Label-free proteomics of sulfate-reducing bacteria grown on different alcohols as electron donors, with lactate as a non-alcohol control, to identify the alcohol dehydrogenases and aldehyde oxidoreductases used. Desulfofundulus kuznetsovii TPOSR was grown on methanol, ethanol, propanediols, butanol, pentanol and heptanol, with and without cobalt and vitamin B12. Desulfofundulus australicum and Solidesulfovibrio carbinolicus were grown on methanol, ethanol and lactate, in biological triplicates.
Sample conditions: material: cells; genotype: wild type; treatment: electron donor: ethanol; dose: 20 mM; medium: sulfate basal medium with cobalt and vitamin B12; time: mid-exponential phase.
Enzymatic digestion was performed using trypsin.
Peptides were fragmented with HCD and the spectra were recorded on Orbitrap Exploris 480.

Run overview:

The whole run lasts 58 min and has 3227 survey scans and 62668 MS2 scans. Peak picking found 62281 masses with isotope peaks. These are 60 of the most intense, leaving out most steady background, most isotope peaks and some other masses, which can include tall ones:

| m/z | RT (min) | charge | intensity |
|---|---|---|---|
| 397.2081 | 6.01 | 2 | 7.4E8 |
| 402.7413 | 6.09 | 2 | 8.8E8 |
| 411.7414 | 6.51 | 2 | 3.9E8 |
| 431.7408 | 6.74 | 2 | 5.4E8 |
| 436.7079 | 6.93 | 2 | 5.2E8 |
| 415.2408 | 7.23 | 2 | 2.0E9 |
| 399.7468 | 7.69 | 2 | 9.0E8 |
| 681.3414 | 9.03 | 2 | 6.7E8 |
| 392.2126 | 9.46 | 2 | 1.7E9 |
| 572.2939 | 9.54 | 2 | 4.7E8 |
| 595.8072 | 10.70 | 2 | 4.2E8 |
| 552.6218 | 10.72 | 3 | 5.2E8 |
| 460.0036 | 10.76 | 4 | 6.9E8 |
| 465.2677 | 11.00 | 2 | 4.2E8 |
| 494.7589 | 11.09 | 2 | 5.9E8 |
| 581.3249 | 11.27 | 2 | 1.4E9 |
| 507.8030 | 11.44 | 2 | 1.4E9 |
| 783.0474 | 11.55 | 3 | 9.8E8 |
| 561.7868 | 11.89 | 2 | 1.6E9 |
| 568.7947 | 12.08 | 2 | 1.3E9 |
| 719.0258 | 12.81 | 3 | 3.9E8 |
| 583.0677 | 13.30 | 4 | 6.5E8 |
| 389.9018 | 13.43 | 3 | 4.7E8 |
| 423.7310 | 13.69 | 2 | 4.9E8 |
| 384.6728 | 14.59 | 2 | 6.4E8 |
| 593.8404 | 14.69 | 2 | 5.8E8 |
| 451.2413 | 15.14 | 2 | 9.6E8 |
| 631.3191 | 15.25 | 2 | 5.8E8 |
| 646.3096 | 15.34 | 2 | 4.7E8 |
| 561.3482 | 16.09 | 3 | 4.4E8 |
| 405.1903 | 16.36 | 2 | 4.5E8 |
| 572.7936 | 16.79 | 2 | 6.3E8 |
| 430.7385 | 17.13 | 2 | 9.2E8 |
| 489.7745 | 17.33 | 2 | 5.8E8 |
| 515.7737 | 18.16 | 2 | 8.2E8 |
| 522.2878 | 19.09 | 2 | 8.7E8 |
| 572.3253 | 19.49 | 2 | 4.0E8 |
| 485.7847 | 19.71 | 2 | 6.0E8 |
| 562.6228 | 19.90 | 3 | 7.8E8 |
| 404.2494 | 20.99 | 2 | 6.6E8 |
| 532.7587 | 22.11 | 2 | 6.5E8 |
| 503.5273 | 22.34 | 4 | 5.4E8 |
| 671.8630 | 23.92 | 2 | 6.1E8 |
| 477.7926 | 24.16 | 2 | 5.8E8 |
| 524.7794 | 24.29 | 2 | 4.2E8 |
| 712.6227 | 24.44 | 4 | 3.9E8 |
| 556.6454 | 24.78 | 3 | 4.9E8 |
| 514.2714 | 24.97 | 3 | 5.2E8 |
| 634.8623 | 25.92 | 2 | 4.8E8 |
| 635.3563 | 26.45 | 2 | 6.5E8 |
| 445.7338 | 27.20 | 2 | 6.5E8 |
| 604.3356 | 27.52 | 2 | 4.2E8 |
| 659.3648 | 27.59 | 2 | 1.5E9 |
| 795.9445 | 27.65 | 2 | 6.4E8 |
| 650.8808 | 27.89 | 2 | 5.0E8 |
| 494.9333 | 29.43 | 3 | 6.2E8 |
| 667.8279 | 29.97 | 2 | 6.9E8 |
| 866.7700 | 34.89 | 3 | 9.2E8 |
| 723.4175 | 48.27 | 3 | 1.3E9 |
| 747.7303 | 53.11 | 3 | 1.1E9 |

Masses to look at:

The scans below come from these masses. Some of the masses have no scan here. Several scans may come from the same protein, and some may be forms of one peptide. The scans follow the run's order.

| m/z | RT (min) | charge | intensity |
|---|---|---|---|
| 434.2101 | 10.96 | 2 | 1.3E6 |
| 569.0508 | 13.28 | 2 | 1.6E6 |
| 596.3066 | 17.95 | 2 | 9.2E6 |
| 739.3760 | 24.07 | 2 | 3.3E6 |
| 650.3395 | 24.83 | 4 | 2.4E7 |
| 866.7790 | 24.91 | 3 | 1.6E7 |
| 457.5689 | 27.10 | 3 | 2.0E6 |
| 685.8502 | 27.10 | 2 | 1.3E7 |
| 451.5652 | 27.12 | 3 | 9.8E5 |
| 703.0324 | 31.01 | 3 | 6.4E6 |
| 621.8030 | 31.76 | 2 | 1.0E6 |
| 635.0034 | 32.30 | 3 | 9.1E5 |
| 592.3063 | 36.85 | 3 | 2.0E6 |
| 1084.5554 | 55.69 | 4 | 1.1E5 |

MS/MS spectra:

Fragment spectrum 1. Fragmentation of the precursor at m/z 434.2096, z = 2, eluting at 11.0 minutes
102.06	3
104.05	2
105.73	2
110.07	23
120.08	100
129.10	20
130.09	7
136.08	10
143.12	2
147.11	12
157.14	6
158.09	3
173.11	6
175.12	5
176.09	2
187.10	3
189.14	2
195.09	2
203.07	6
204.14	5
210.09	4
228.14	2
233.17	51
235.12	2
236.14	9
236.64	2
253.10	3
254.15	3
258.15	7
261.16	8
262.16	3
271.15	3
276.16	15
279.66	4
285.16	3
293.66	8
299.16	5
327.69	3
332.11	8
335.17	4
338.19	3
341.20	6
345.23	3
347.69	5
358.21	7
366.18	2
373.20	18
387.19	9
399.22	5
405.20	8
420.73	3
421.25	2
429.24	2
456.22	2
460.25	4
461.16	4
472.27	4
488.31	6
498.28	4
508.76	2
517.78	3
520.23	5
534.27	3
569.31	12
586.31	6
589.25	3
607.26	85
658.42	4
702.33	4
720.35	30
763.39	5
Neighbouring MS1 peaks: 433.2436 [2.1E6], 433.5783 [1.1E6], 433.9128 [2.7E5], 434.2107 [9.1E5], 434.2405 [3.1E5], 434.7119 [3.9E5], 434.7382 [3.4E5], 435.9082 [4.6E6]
Possible peptides:
#1 FLSDEEK (confidence 0.99)
Explained peaks: imm E at 102.06, imm F at 120.08, y1-H2O at 129.10, y1-NH3 at 130.09, y1 at 147.11, internal-SD at 203.07, a2 at 233.17, y2-H2O at 258.15, b2 at 261.16, y2 at 276.16, internal-SDE at 332.11, y3-H2O at 387.19, y3 at 405.20, internal-SDEE at 461.16, y4 at 520.23, y5-H2O at 589.25, y5 at 607.26, y6-H2O at 702.33, y6 at 720.35

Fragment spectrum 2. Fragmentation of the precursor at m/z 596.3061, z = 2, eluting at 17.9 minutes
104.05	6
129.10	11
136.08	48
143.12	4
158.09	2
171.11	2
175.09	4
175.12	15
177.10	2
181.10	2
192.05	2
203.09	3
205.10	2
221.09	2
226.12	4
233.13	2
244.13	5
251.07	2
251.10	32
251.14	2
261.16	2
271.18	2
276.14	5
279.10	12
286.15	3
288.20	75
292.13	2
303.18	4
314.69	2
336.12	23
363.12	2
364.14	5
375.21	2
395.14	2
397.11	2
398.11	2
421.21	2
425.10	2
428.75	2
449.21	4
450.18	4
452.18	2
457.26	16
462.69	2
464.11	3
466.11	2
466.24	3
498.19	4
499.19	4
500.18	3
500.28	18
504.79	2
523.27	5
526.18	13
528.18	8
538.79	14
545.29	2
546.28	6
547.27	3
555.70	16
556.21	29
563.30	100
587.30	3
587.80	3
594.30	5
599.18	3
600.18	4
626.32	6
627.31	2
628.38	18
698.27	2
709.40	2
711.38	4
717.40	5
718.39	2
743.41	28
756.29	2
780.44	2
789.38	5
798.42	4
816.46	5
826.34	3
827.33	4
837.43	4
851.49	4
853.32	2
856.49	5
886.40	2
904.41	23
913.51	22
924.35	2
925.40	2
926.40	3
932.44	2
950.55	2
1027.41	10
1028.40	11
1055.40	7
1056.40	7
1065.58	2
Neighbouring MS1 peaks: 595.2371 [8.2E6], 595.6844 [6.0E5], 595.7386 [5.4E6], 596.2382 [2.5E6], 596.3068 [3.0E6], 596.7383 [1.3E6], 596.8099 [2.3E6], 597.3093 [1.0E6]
Possible peptides:
#1 DYGLDKPDIR (confidence 0.99)
Explained peaks: imm Y at 136.08, internal-GL-CO at 143.12, y1-NH3 at 158.09, internal-GL at 171.11, y1 at 175.12, internal-YG at 221.09, internal-DK at 244.13, a2 at 251.10, y2-NH3 at 271.18, b2 at 279.10, y2 at 288.20, y5²⁺ at 314.69, b3 at 336.12, a4 at 421.21, y7²⁺ at 428.75, b4 at 449.21, y8²⁺ at 457.26, y4 at 500.28, y9²⁺ at 538.79, p-H2O²⁺ at 587.30, p-NH3²⁺ at 587.80, y5 at 628.38, y6 at 743.41, b7 at 789.38, y7 at 856.49, b8-H2O at 886.40, b8 at 904.41, y8 at 913.51
Probably mixed in: AGRPVLDAAVDKAYGGAR, 3+, precursor 596.33. Ions: y3 at 303.18, y6 at 594.30, b7 at 709.40, b8 at 780.44, y8 at 837.43, b10 at 950.55, b11 at 1065.58

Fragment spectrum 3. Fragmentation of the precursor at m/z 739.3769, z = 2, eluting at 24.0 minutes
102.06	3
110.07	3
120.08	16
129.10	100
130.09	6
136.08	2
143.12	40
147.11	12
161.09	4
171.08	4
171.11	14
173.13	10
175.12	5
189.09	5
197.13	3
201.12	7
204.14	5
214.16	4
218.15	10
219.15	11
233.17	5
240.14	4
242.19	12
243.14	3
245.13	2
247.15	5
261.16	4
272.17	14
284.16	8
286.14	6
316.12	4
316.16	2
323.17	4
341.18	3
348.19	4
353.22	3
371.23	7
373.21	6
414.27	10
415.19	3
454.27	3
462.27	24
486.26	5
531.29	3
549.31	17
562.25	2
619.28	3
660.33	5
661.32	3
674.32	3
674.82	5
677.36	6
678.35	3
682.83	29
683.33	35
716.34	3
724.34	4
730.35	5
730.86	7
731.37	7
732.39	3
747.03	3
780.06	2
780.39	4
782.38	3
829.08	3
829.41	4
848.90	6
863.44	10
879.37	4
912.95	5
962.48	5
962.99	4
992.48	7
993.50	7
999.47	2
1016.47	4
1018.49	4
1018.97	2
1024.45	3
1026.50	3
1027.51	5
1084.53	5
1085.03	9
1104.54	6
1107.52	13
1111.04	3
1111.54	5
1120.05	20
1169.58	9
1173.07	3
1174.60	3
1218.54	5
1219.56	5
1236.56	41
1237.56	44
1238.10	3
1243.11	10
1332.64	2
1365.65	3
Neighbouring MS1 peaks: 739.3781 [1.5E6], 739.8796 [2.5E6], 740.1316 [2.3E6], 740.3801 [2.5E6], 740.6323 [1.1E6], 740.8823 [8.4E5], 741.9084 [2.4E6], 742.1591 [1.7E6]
Possible peptides:
#1 IKEDEWQSPFAK (confidence 0.99)
Explained peaks: imm E at 102.06, imm F at 120.08, y1-H2O at 129.10, y1-NH3 at 130.09, y1 at 147.11, y2-NH3 at 201.12, y2 at 218.15, b2 at 242.19, y3-NH3 at 348.19, b3-H2O at 353.22, b3 at 371.23, y4 at 462.27, b4 at 486.26, y5-H2O at 531.29, y5 at 549.31, y6-NH3 at 660.33, y11-NH3²⁺ at 674.32, y6 at 677.36, y11²⁺ at 682.83, y11²⁺+i at 683.33, p-NH3²⁺ at 730.86, y7 at 863.44, y8 at 992.48, b8 at 1016.47, y9 at 1107.52, y10-H2O at 1218.54, y10 at 1236.56, y10+i at 1237.56

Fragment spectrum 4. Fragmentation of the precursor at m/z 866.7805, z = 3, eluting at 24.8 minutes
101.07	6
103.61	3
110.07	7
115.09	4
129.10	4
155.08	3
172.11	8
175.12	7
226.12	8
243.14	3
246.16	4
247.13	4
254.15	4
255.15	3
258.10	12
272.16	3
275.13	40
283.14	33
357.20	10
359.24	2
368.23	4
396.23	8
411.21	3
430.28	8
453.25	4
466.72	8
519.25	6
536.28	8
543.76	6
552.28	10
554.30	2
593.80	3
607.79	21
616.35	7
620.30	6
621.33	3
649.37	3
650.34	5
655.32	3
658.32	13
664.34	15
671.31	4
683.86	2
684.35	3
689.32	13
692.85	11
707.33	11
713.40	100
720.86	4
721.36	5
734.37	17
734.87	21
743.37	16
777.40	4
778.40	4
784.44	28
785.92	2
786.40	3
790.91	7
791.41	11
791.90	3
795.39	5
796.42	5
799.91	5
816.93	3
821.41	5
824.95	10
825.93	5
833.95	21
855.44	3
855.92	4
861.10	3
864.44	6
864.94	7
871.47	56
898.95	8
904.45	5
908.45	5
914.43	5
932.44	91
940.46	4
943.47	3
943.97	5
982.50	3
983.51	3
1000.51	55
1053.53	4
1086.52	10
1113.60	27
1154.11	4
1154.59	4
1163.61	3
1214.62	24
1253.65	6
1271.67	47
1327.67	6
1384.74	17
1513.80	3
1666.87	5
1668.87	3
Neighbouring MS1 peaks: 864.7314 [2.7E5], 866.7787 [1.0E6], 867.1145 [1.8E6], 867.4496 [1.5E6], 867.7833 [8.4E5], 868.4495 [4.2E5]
Possible peptides:
#1 HHPFTSPQPGQLGTLESAPGEALAR (confidence 0.99)
Explained peaks: imm Q at 101.07, imm H at 110.07, internal-PG at 155.08, y1 at 175.12, internal-PQ at 226.12, internal-LE at 243.14, y2 at 246.16, a2 at 247.13, internal-LGT-H2O at 254.15, internal-LGT at 272.16, b2 at 275.13, internal-QPG at 283.14, y7²⁺ at 357.20, y3 at 359.24, internal-PGQL at 396.23, y4 at 430.28, internal-PGQLG at 453.25, b8²⁺ at 466.72, b4 at 519.25, b10²⁺ at 543.76, internal-PGQLGT at 554.30, b11²⁺ at 607.79, y6 at 616.35, b5 at 620.30, b12-H2O²⁺ at 655.32, internal-PFTSPQ at 658.32, b12²⁺ at 664.34, b6-H2O at 689.32, b13²⁺ at 692.85, b6 at 707.33, y7 at 713.40, b14-H2O²⁺ at 734.37, b14-NH3²⁺ at 734.87, b14²⁺ at 743.37, y8 at 784.44, b15-H2O²⁺ at 790.91, b15-H2O²⁺+i at 791.41, b15²⁺ at 799.91, y17-H2O²⁺ at 824.95, y17²⁺ at 833.95, b16-H2O²⁺ at 855.44, b16-NH3²⁺ at 855.92, p-NH3³⁺ at 861.10, b16²⁺ at 864.44, b16²⁺+i at 864.94, y9 at 871.47, b17-H2O²⁺ at 898.95, b8-H2O at 914.43, b8 at 932.44, b18²⁺ at 943.47, b18²⁺+i at 943.97, y10-H2O at 982.50, y10-H2O+i at 983.51, y10 at 1000.51, b10 at 1086.52, y11 at 1113.60, y13-H2O at 1253.65, y13 at 1271.67, b12 at 1327.67, y14 at 1384.74, y17 at 1666.87

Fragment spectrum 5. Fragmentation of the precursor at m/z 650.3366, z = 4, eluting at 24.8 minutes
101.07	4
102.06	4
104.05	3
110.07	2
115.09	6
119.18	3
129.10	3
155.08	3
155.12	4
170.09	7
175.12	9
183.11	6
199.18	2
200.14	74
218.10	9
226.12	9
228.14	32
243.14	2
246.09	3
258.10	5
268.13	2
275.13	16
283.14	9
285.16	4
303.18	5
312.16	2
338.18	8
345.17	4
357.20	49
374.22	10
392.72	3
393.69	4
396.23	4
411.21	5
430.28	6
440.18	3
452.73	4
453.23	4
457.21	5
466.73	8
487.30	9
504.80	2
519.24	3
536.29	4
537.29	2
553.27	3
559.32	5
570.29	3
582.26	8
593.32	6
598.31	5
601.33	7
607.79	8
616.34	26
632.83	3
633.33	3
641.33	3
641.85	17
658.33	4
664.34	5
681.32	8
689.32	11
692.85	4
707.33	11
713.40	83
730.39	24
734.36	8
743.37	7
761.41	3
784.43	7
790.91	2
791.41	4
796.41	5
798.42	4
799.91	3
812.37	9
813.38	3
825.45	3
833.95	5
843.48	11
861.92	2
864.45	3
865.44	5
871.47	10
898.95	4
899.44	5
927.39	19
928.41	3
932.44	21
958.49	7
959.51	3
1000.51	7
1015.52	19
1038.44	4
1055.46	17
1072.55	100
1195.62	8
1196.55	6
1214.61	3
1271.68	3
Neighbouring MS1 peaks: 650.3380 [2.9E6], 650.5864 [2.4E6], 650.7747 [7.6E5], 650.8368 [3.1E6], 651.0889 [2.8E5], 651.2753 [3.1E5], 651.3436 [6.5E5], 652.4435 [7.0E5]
The same neutral mass as scan 4, at another charge and at about the same time. Shared peaks include scan 4's y4, y6, y7, y7²⁺, y8, y9, y10 and y17²⁺.
Possible peptides:
#1 HHPFTSPQPGQLGTLESAPGEALAR (confidence 0.99)
Explained peaks: imm Q at 101.07, imm E at 102.06, imm H at 110.07, y1 at 175.12, internal-APG at 226.12, b2 at 275.13, internal-QPG at 283.14, b6-H2O²⁺ at 345.17, y7²⁺ at 357.20, y8²⁺ at 392.72, b7-H2O²⁺ at 393.69, internal-PGQL at 396.23, y4 at 430.28, b8²⁺ at 466.73, y5 at 559.32, b11²⁺ at 607.79, y6 at 616.34, b12²⁺ at 664.34, b6-H2O at 689.32, b13²⁺ at 692.85, b6 at 707.33, y7 at 713.40, b14-H2O²⁺ at 734.36, b14²⁺ at 743.37, y8 at 784.43, b15-H2O²⁺ at 790.91, b15-H2O²⁺+i at 791.41, b15²⁺ at 799.91, y17²⁺ at 833.95, y9 at 871.47, b17-H2O²⁺ at 898.95, b17-NH3²⁺ at 899.44, b8 at 932.44, y10 at 1000.51

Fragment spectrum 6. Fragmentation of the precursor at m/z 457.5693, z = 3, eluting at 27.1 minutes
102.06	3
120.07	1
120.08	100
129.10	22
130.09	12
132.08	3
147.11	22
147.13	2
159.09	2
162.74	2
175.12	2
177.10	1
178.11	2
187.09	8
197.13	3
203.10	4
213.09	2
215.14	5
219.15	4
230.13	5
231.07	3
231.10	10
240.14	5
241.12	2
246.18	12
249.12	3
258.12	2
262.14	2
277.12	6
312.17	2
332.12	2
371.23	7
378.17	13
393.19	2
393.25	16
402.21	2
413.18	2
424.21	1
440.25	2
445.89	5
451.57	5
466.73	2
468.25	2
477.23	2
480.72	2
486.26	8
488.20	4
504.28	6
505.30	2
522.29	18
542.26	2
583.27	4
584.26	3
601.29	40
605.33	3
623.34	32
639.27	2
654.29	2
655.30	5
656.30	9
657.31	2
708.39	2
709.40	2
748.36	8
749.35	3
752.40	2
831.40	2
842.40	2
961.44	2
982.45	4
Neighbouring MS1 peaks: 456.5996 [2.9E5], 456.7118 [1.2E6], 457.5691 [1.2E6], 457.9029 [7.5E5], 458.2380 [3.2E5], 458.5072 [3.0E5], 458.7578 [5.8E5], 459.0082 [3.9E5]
Possible peptides:
#1 KEIDDFTEFVK (confidence 0.99)
Explained peaks: imm E at 102.06, imm F at 120.08, y1-H2O at 129.10, y1-NH3 at 130.09, y1 at 147.11, y3²⁺ at 197.13, internal-TE-CO at 203.10, internal-TE-H2O at 213.09, internal-TE at 231.10, b2-H2O at 240.14, b2-NH3 at 241.12, y2 at 246.18, internal-FT at 249.12, internal-EF at 277.12, y5²⁺ at 312.17, b3 at 371.23, internal-FTE at 378.17, y3 at 393.25, p-H2O³⁺ at 451.57, b4-H2O at 468.25, b8-H2O²⁺ at 480.72, b4 at 486.26, y4-H2O at 504.28, y4 at 522.29, b5-H2O at 583.27, b5-NH3 at 584.26, b5 at 601.29, y5-H2O at 605.33, y5 at 623.34, b6 at 748.36, y6-H2O at 752.40, b7-H2O at 831.40, y8-H2O at 982.45

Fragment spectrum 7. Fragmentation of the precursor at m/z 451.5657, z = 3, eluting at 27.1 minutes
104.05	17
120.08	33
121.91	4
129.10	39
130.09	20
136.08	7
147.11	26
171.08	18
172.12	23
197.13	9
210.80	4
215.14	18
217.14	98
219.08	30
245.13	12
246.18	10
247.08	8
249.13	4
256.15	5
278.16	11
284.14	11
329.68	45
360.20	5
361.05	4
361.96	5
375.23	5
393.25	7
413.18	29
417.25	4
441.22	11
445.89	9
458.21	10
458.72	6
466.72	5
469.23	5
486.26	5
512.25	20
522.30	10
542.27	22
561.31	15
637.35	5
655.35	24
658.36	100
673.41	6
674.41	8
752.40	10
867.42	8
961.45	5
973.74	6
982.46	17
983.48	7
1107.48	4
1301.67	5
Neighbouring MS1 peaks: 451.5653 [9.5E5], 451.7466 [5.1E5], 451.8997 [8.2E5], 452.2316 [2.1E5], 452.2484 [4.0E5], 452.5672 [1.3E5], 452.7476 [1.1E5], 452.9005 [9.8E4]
Compared with scan 6, this peptide measures about 18.01 Da lighter. Recurring here: scan 6's b4, y1, y2, y3, y3²⁺ and y4.
Possible peptides:
#1 KEIDDFT[Dehydrated]EFVK (confidence 0.70)
#2 KEIDD[Dehydrated]FTEFVK (confidence 0.15)
Explained peaks (first sequence): imm F at 120.08, y1-H2O at 129.10, y1-NH3 at 130.09, y1 at 147.11, y3²⁺ at 197.13, y2 at 246.18, y3 at 393.25, p-NH3³⁺ at 445.89, b4-NH3 at 469.23, b4 at 486.26, y4 at 522.30, y6 at 752.40, y7 at 867.42, y8 at 982.46

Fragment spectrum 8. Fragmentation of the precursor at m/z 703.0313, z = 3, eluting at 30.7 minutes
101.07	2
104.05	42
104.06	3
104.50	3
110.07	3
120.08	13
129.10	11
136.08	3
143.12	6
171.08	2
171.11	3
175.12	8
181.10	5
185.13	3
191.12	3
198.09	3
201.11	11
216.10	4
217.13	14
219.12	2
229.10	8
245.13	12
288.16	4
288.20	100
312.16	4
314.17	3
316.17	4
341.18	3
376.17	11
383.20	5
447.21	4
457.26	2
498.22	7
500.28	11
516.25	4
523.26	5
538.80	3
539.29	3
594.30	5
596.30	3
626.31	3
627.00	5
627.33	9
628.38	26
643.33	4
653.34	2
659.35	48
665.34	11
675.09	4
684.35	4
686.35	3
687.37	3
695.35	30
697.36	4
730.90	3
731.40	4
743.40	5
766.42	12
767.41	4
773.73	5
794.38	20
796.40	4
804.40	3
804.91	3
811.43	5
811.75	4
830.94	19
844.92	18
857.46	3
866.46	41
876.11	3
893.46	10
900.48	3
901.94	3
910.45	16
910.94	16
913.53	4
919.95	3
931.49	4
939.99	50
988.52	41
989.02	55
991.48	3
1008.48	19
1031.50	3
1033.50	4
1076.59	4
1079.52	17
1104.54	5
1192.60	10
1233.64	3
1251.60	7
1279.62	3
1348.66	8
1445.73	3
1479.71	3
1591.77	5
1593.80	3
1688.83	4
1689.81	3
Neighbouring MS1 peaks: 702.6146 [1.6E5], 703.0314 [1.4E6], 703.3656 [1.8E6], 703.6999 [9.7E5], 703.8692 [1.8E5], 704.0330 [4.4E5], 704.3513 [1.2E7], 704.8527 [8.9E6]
Relative to scan 2, the neutral mass is about 915.47 Da heavier. Recurring here: scan 2's y1, y2, y4, y5, y6, y8, y8²⁺ and y9²⁺. Moved by the same mass: scan 2's b3 to 1251.60 (b11 here).
Possible peptides:
#1 MPFAEAIRDYGLDKPDIR (confidence 0.99)
Explained peaks: imm M at 104.05, imm F at 120.08, imm Y at 136.08, internal-GL-CO at 143.12, internal-GL at 171.11, y1 at 175.12, internal-AI at 185.13, internal-FA-CO at 191.12, a2 at 201.11, internal-PF-CO at 217.13, internal-FA at 219.12, b2 at 229.10, internal-PF at 245.13, y2 at 288.20, internal-EAI at 314.17, internal-PFA at 316.17, internal-DKP at 341.18, b3 at 376.17, b4 at 447.21, y8²⁺ at 457.26, y4 at 500.28, b9²⁺ at 516.25, y9²⁺ at 538.80, y9²⁺+i at 539.29, y10²⁺ at 596.30, y16³⁺ at 627.00, y16³⁺+i at 627.33, y5 at 628.38, y17³⁺ at 659.35, y11-H2O²⁺ at 665.34, p-NH3³⁺ at 697.36, y12²⁺ at 730.90, y6 at 743.40, y13²⁺ at 766.42, b14²⁺ at 804.40, b14²⁺+i at 804.91, y14²⁺ at 830.94, y15-H2O²⁺ at 857.46, y15²⁺ at 866.46, b16-NH3²⁺ at 901.94, b16²⁺ at 910.45, y8 at 913.53, y16-NH3²⁺ at 931.49, y16²⁺ at 939.99, y17²⁺ at 988.52, y17²⁺+i at 989.02, b9 at 1031.50, y9 at 1076.59, b11 at 1251.60, b13 at 1479.71

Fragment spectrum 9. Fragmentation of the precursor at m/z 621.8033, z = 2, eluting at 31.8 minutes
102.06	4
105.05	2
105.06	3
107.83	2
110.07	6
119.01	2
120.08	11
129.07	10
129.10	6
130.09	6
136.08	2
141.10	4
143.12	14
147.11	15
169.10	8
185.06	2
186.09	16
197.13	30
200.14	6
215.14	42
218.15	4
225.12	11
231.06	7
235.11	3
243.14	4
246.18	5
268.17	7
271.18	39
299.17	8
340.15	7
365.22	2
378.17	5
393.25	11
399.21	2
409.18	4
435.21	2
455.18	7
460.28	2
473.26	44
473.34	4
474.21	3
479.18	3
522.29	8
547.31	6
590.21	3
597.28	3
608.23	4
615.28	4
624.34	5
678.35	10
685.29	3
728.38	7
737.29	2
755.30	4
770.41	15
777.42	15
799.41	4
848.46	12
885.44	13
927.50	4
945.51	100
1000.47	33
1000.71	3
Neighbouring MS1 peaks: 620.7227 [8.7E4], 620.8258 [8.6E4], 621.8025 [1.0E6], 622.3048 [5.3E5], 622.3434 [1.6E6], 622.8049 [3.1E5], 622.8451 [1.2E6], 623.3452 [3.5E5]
Compared with scan 6, this peptide measures about 128.09 Da lighter. The peaks in common include scan 6's y1, y2, y3 and y4. Shifted by that mass: scan 6's b3 to 243.14 (b2 here).
Possible peptides:
#1 EIDDFTEFVK (confidence 0.99)
Explained peaks: a1 at 102.06, imm F at 120.08, y1-H2O at 129.10, y1-NH3 at 130.09, y1 at 147.11, a2 at 215.14, b2-H2O at 225.12, b2 at 243.14, y2 at 246.18, b3-H2O at 340.15, internal-FTE at 378.17, y3 at 393.25, b4-H2O at 455.18, internal-DDFT at 479.18, y4 at 522.29, y6 at 770.41, y7 at 885.44, y8 at 1000.47
Probably mixed in: AGGIPAVMSELAK, 2+, precursor 622.34. Ions: b2 at 129.07, b3 at 186.09, y2 at 218.15, b4 at 299.17, y4 at 460.28, y5 at 547.31, y6 at 678.35, y7 at 777.42, y8 at 848.46, y9 at 945.51

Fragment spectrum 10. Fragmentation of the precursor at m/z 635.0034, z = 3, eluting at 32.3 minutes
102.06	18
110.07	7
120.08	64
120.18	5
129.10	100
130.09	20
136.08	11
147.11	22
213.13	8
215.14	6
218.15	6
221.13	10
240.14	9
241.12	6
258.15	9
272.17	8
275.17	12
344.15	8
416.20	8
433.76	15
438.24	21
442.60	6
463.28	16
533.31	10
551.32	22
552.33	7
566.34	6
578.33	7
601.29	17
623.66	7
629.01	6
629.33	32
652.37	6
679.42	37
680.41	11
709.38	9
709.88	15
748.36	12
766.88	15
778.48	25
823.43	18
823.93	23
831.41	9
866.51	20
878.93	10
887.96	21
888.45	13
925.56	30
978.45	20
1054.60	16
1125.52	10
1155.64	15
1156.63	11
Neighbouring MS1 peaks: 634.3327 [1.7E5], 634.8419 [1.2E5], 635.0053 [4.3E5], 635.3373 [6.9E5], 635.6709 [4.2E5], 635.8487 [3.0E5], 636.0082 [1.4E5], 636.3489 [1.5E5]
Compared with scan 6, this peptide measures about 532.30 Da heavier. The peaks in common include that scan's b5, b6 and y1. Shifted by that mass, divided by the ion's charge: scan 6's y2 to 778.48 (y7 here), y3 to 925.56 (y8 here), y3²⁺ to 463.28 (y8²⁺ here), y4 to 1054.60 (y9 here), y5 to 1155.64 (y10 here).
Possible peptides:
#1 KEIDDFTEFVKIYGAK (confidence 0.99)
Explained peaks: imm E at 102.06, imm F at 120.08, y1-H2O at 129.10, y1-NH3 at 130.09, imm Y at 136.08, y1 at 147.11, y2 at 218.15, b2-H2O at 240.14, b2-NH3 at 241.12, b2 at 258.15, y3 at 275.17, internal-IDD at 344.15, b7-H2O²⁺ at 416.20, y4 at 438.24, y8²⁺ at 463.28, y5 at 551.32, y10²⁺ at 578.33, b5 at 601.29, p-H2O³⁺ at 629.01, p-NH3³⁺ at 629.33, y6 at 679.42, y12²⁺ at 709.38, y12²⁺+i at 709.88, b6 at 748.36, y13²⁺ at 766.88, y7 at 778.48, y14²⁺ at 823.43, y14²⁺+i at 823.93, y15²⁺ at 887.96, y8 at 925.56, b8 at 978.45, y9 at 1054.60, b9 at 1125.52, y10 at 1155.64

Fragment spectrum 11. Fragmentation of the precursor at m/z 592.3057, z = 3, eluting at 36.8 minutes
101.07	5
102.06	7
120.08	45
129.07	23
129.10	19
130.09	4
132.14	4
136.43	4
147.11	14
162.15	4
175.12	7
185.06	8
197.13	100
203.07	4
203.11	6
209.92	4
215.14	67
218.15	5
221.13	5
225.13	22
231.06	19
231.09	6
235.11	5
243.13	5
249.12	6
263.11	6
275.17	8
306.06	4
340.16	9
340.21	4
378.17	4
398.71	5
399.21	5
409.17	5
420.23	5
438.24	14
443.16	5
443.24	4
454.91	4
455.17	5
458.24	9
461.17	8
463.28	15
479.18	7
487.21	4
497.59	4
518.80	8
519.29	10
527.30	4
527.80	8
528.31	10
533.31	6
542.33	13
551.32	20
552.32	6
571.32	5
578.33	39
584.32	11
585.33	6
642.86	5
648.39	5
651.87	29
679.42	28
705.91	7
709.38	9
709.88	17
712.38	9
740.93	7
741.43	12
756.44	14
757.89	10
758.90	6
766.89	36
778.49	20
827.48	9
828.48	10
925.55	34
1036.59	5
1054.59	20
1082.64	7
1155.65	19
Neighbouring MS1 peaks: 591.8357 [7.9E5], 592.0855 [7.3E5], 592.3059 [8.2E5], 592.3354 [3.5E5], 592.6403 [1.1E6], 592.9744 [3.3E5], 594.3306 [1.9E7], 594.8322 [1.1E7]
Relative to scan 10, the neutral mass is about 128.09 Da lighter. The peaks in common include scan 10's y7, y8, y8²⁺, y9, y10, y10²⁺, y12²⁺ and y13²⁺.
Possible peptides:
#1 EIDDFTEFVKIYGAK (confidence 0.99)
Explained peaks: internal-GA-CO at 101.07, a1 at 102.06, imm F at 120.08, internal-GA at 129.07, y1-H2O at 129.10, y1-NH3 at 130.09, y1 at 147.11, internal-DD-CO at 203.07, a2 at 215.14, y2 at 218.15, internal-FT-CO at 221.13, b2-H2O at 225.13, internal-DD at 231.06, internal-DF-CO at 235.11, b2 at 243.13, internal-FT at 249.12, internal-DF at 263.11, y3 at 275.17, b3-H2O at 340.16, y6²⁺ at 340.21, y4-H2O at 420.23, y4 at 438.24, b4-H2O at 455.17, y8²⁺ at 463.28, internal-DDFT at 479.18, y9-H2O²⁺ at 518.80, y9-NH3²⁺ at 519.29, y9²⁺ at 527.80, y9²⁺+i at 528.31, y5 at 551.32, y10²⁺ at 578.33, y11-H2O²⁺ at 642.86, y11²⁺ at 651.87, y6 at 679.42, y12²⁺ at 709.38, y13-H2O²⁺ at 757.89, y13²⁺ at 766.89, y7 at 778.49, y8 at 925.55, y9-H2O at 1036.59, y9 at 1054.59, y10 at 1155.65
Probably mixed in: LRGEAGQTAADLVAALAGKLPADR, 4+, precursor 591.83. Ions: y1 at 175.12, y4 at 458.24, b5 at 527.30, y5 at 571.32, b6 at 584.32, b7 at 712.38, y7 at 756.44, y8 at 827.48, y11 at 1082.64

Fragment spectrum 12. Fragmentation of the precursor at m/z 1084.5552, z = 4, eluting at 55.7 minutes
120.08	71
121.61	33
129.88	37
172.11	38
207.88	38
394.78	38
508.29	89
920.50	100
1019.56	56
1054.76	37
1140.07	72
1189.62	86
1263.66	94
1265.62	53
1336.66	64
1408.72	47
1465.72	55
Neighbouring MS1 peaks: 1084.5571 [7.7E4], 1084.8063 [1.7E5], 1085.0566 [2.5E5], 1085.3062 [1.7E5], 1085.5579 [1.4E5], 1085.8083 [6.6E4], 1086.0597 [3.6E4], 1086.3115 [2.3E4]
Possible peptides:
#1 FLSDEEKKGLTEAFGLEVGDIVFFQAGAADMVNNALGYLR (confidence 0.60)
Explained peaks: imm F at 120.08, y4 at 508.29, y8 at 920.50, y9 at 1019.56, b21²⁺ at 1140.07, b22²⁺ at 1189.62, y11 at 1265.62, y12 at 1336.66

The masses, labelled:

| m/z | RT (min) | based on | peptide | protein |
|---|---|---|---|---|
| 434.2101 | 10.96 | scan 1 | FLSDEEK | aspS |
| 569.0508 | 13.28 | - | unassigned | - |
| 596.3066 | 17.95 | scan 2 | DYGLDKPDIR | aspS |
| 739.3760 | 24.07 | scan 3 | IKEDEWQSPFAK | aspS |
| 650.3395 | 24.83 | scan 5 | HHPFTSPQPGQLGTLESAPGEALAR | aspS |
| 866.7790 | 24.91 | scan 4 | HHPFTSPQPGQLGTLESAPGEALAR | aspS |
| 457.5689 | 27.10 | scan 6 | KEIDDFTEFVK | aspS |
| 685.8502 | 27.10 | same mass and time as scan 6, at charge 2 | KEIDDFTEFVK | aspS |
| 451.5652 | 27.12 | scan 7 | KEIDDFT[Dehydrated]EFVK (site uncertain) | aspS |
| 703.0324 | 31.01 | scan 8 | MPFAEAIRDYGLDKPDIR | aspS |
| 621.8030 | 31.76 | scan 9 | EIDDFTEFVK | aspS |
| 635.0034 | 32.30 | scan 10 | KEIDDFTEFVKIYGAK | aspS |
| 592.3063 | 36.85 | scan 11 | EIDDFTEFVKIYGAK | aspS |
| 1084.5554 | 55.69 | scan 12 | FLSDEEKKGLTEAFGLEVGDIVFFQAGAADMVNNALGYLR (uncertain) | aspS, if the peptide is right |

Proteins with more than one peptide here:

- Scans 1, 2, 3, 4, 5, 6, 7, 8, 9, 10 and 11: 9 peptides of Aspartate--tRNA(Asp/Asn) ligase (aspS, A0A4P6HGZ5, Solidesulfovibrio carbinolicus). These scans cover residues 287-304, 344-359, 366-384 and 456-480 of its 601 residues. Scan 12 may belong here too.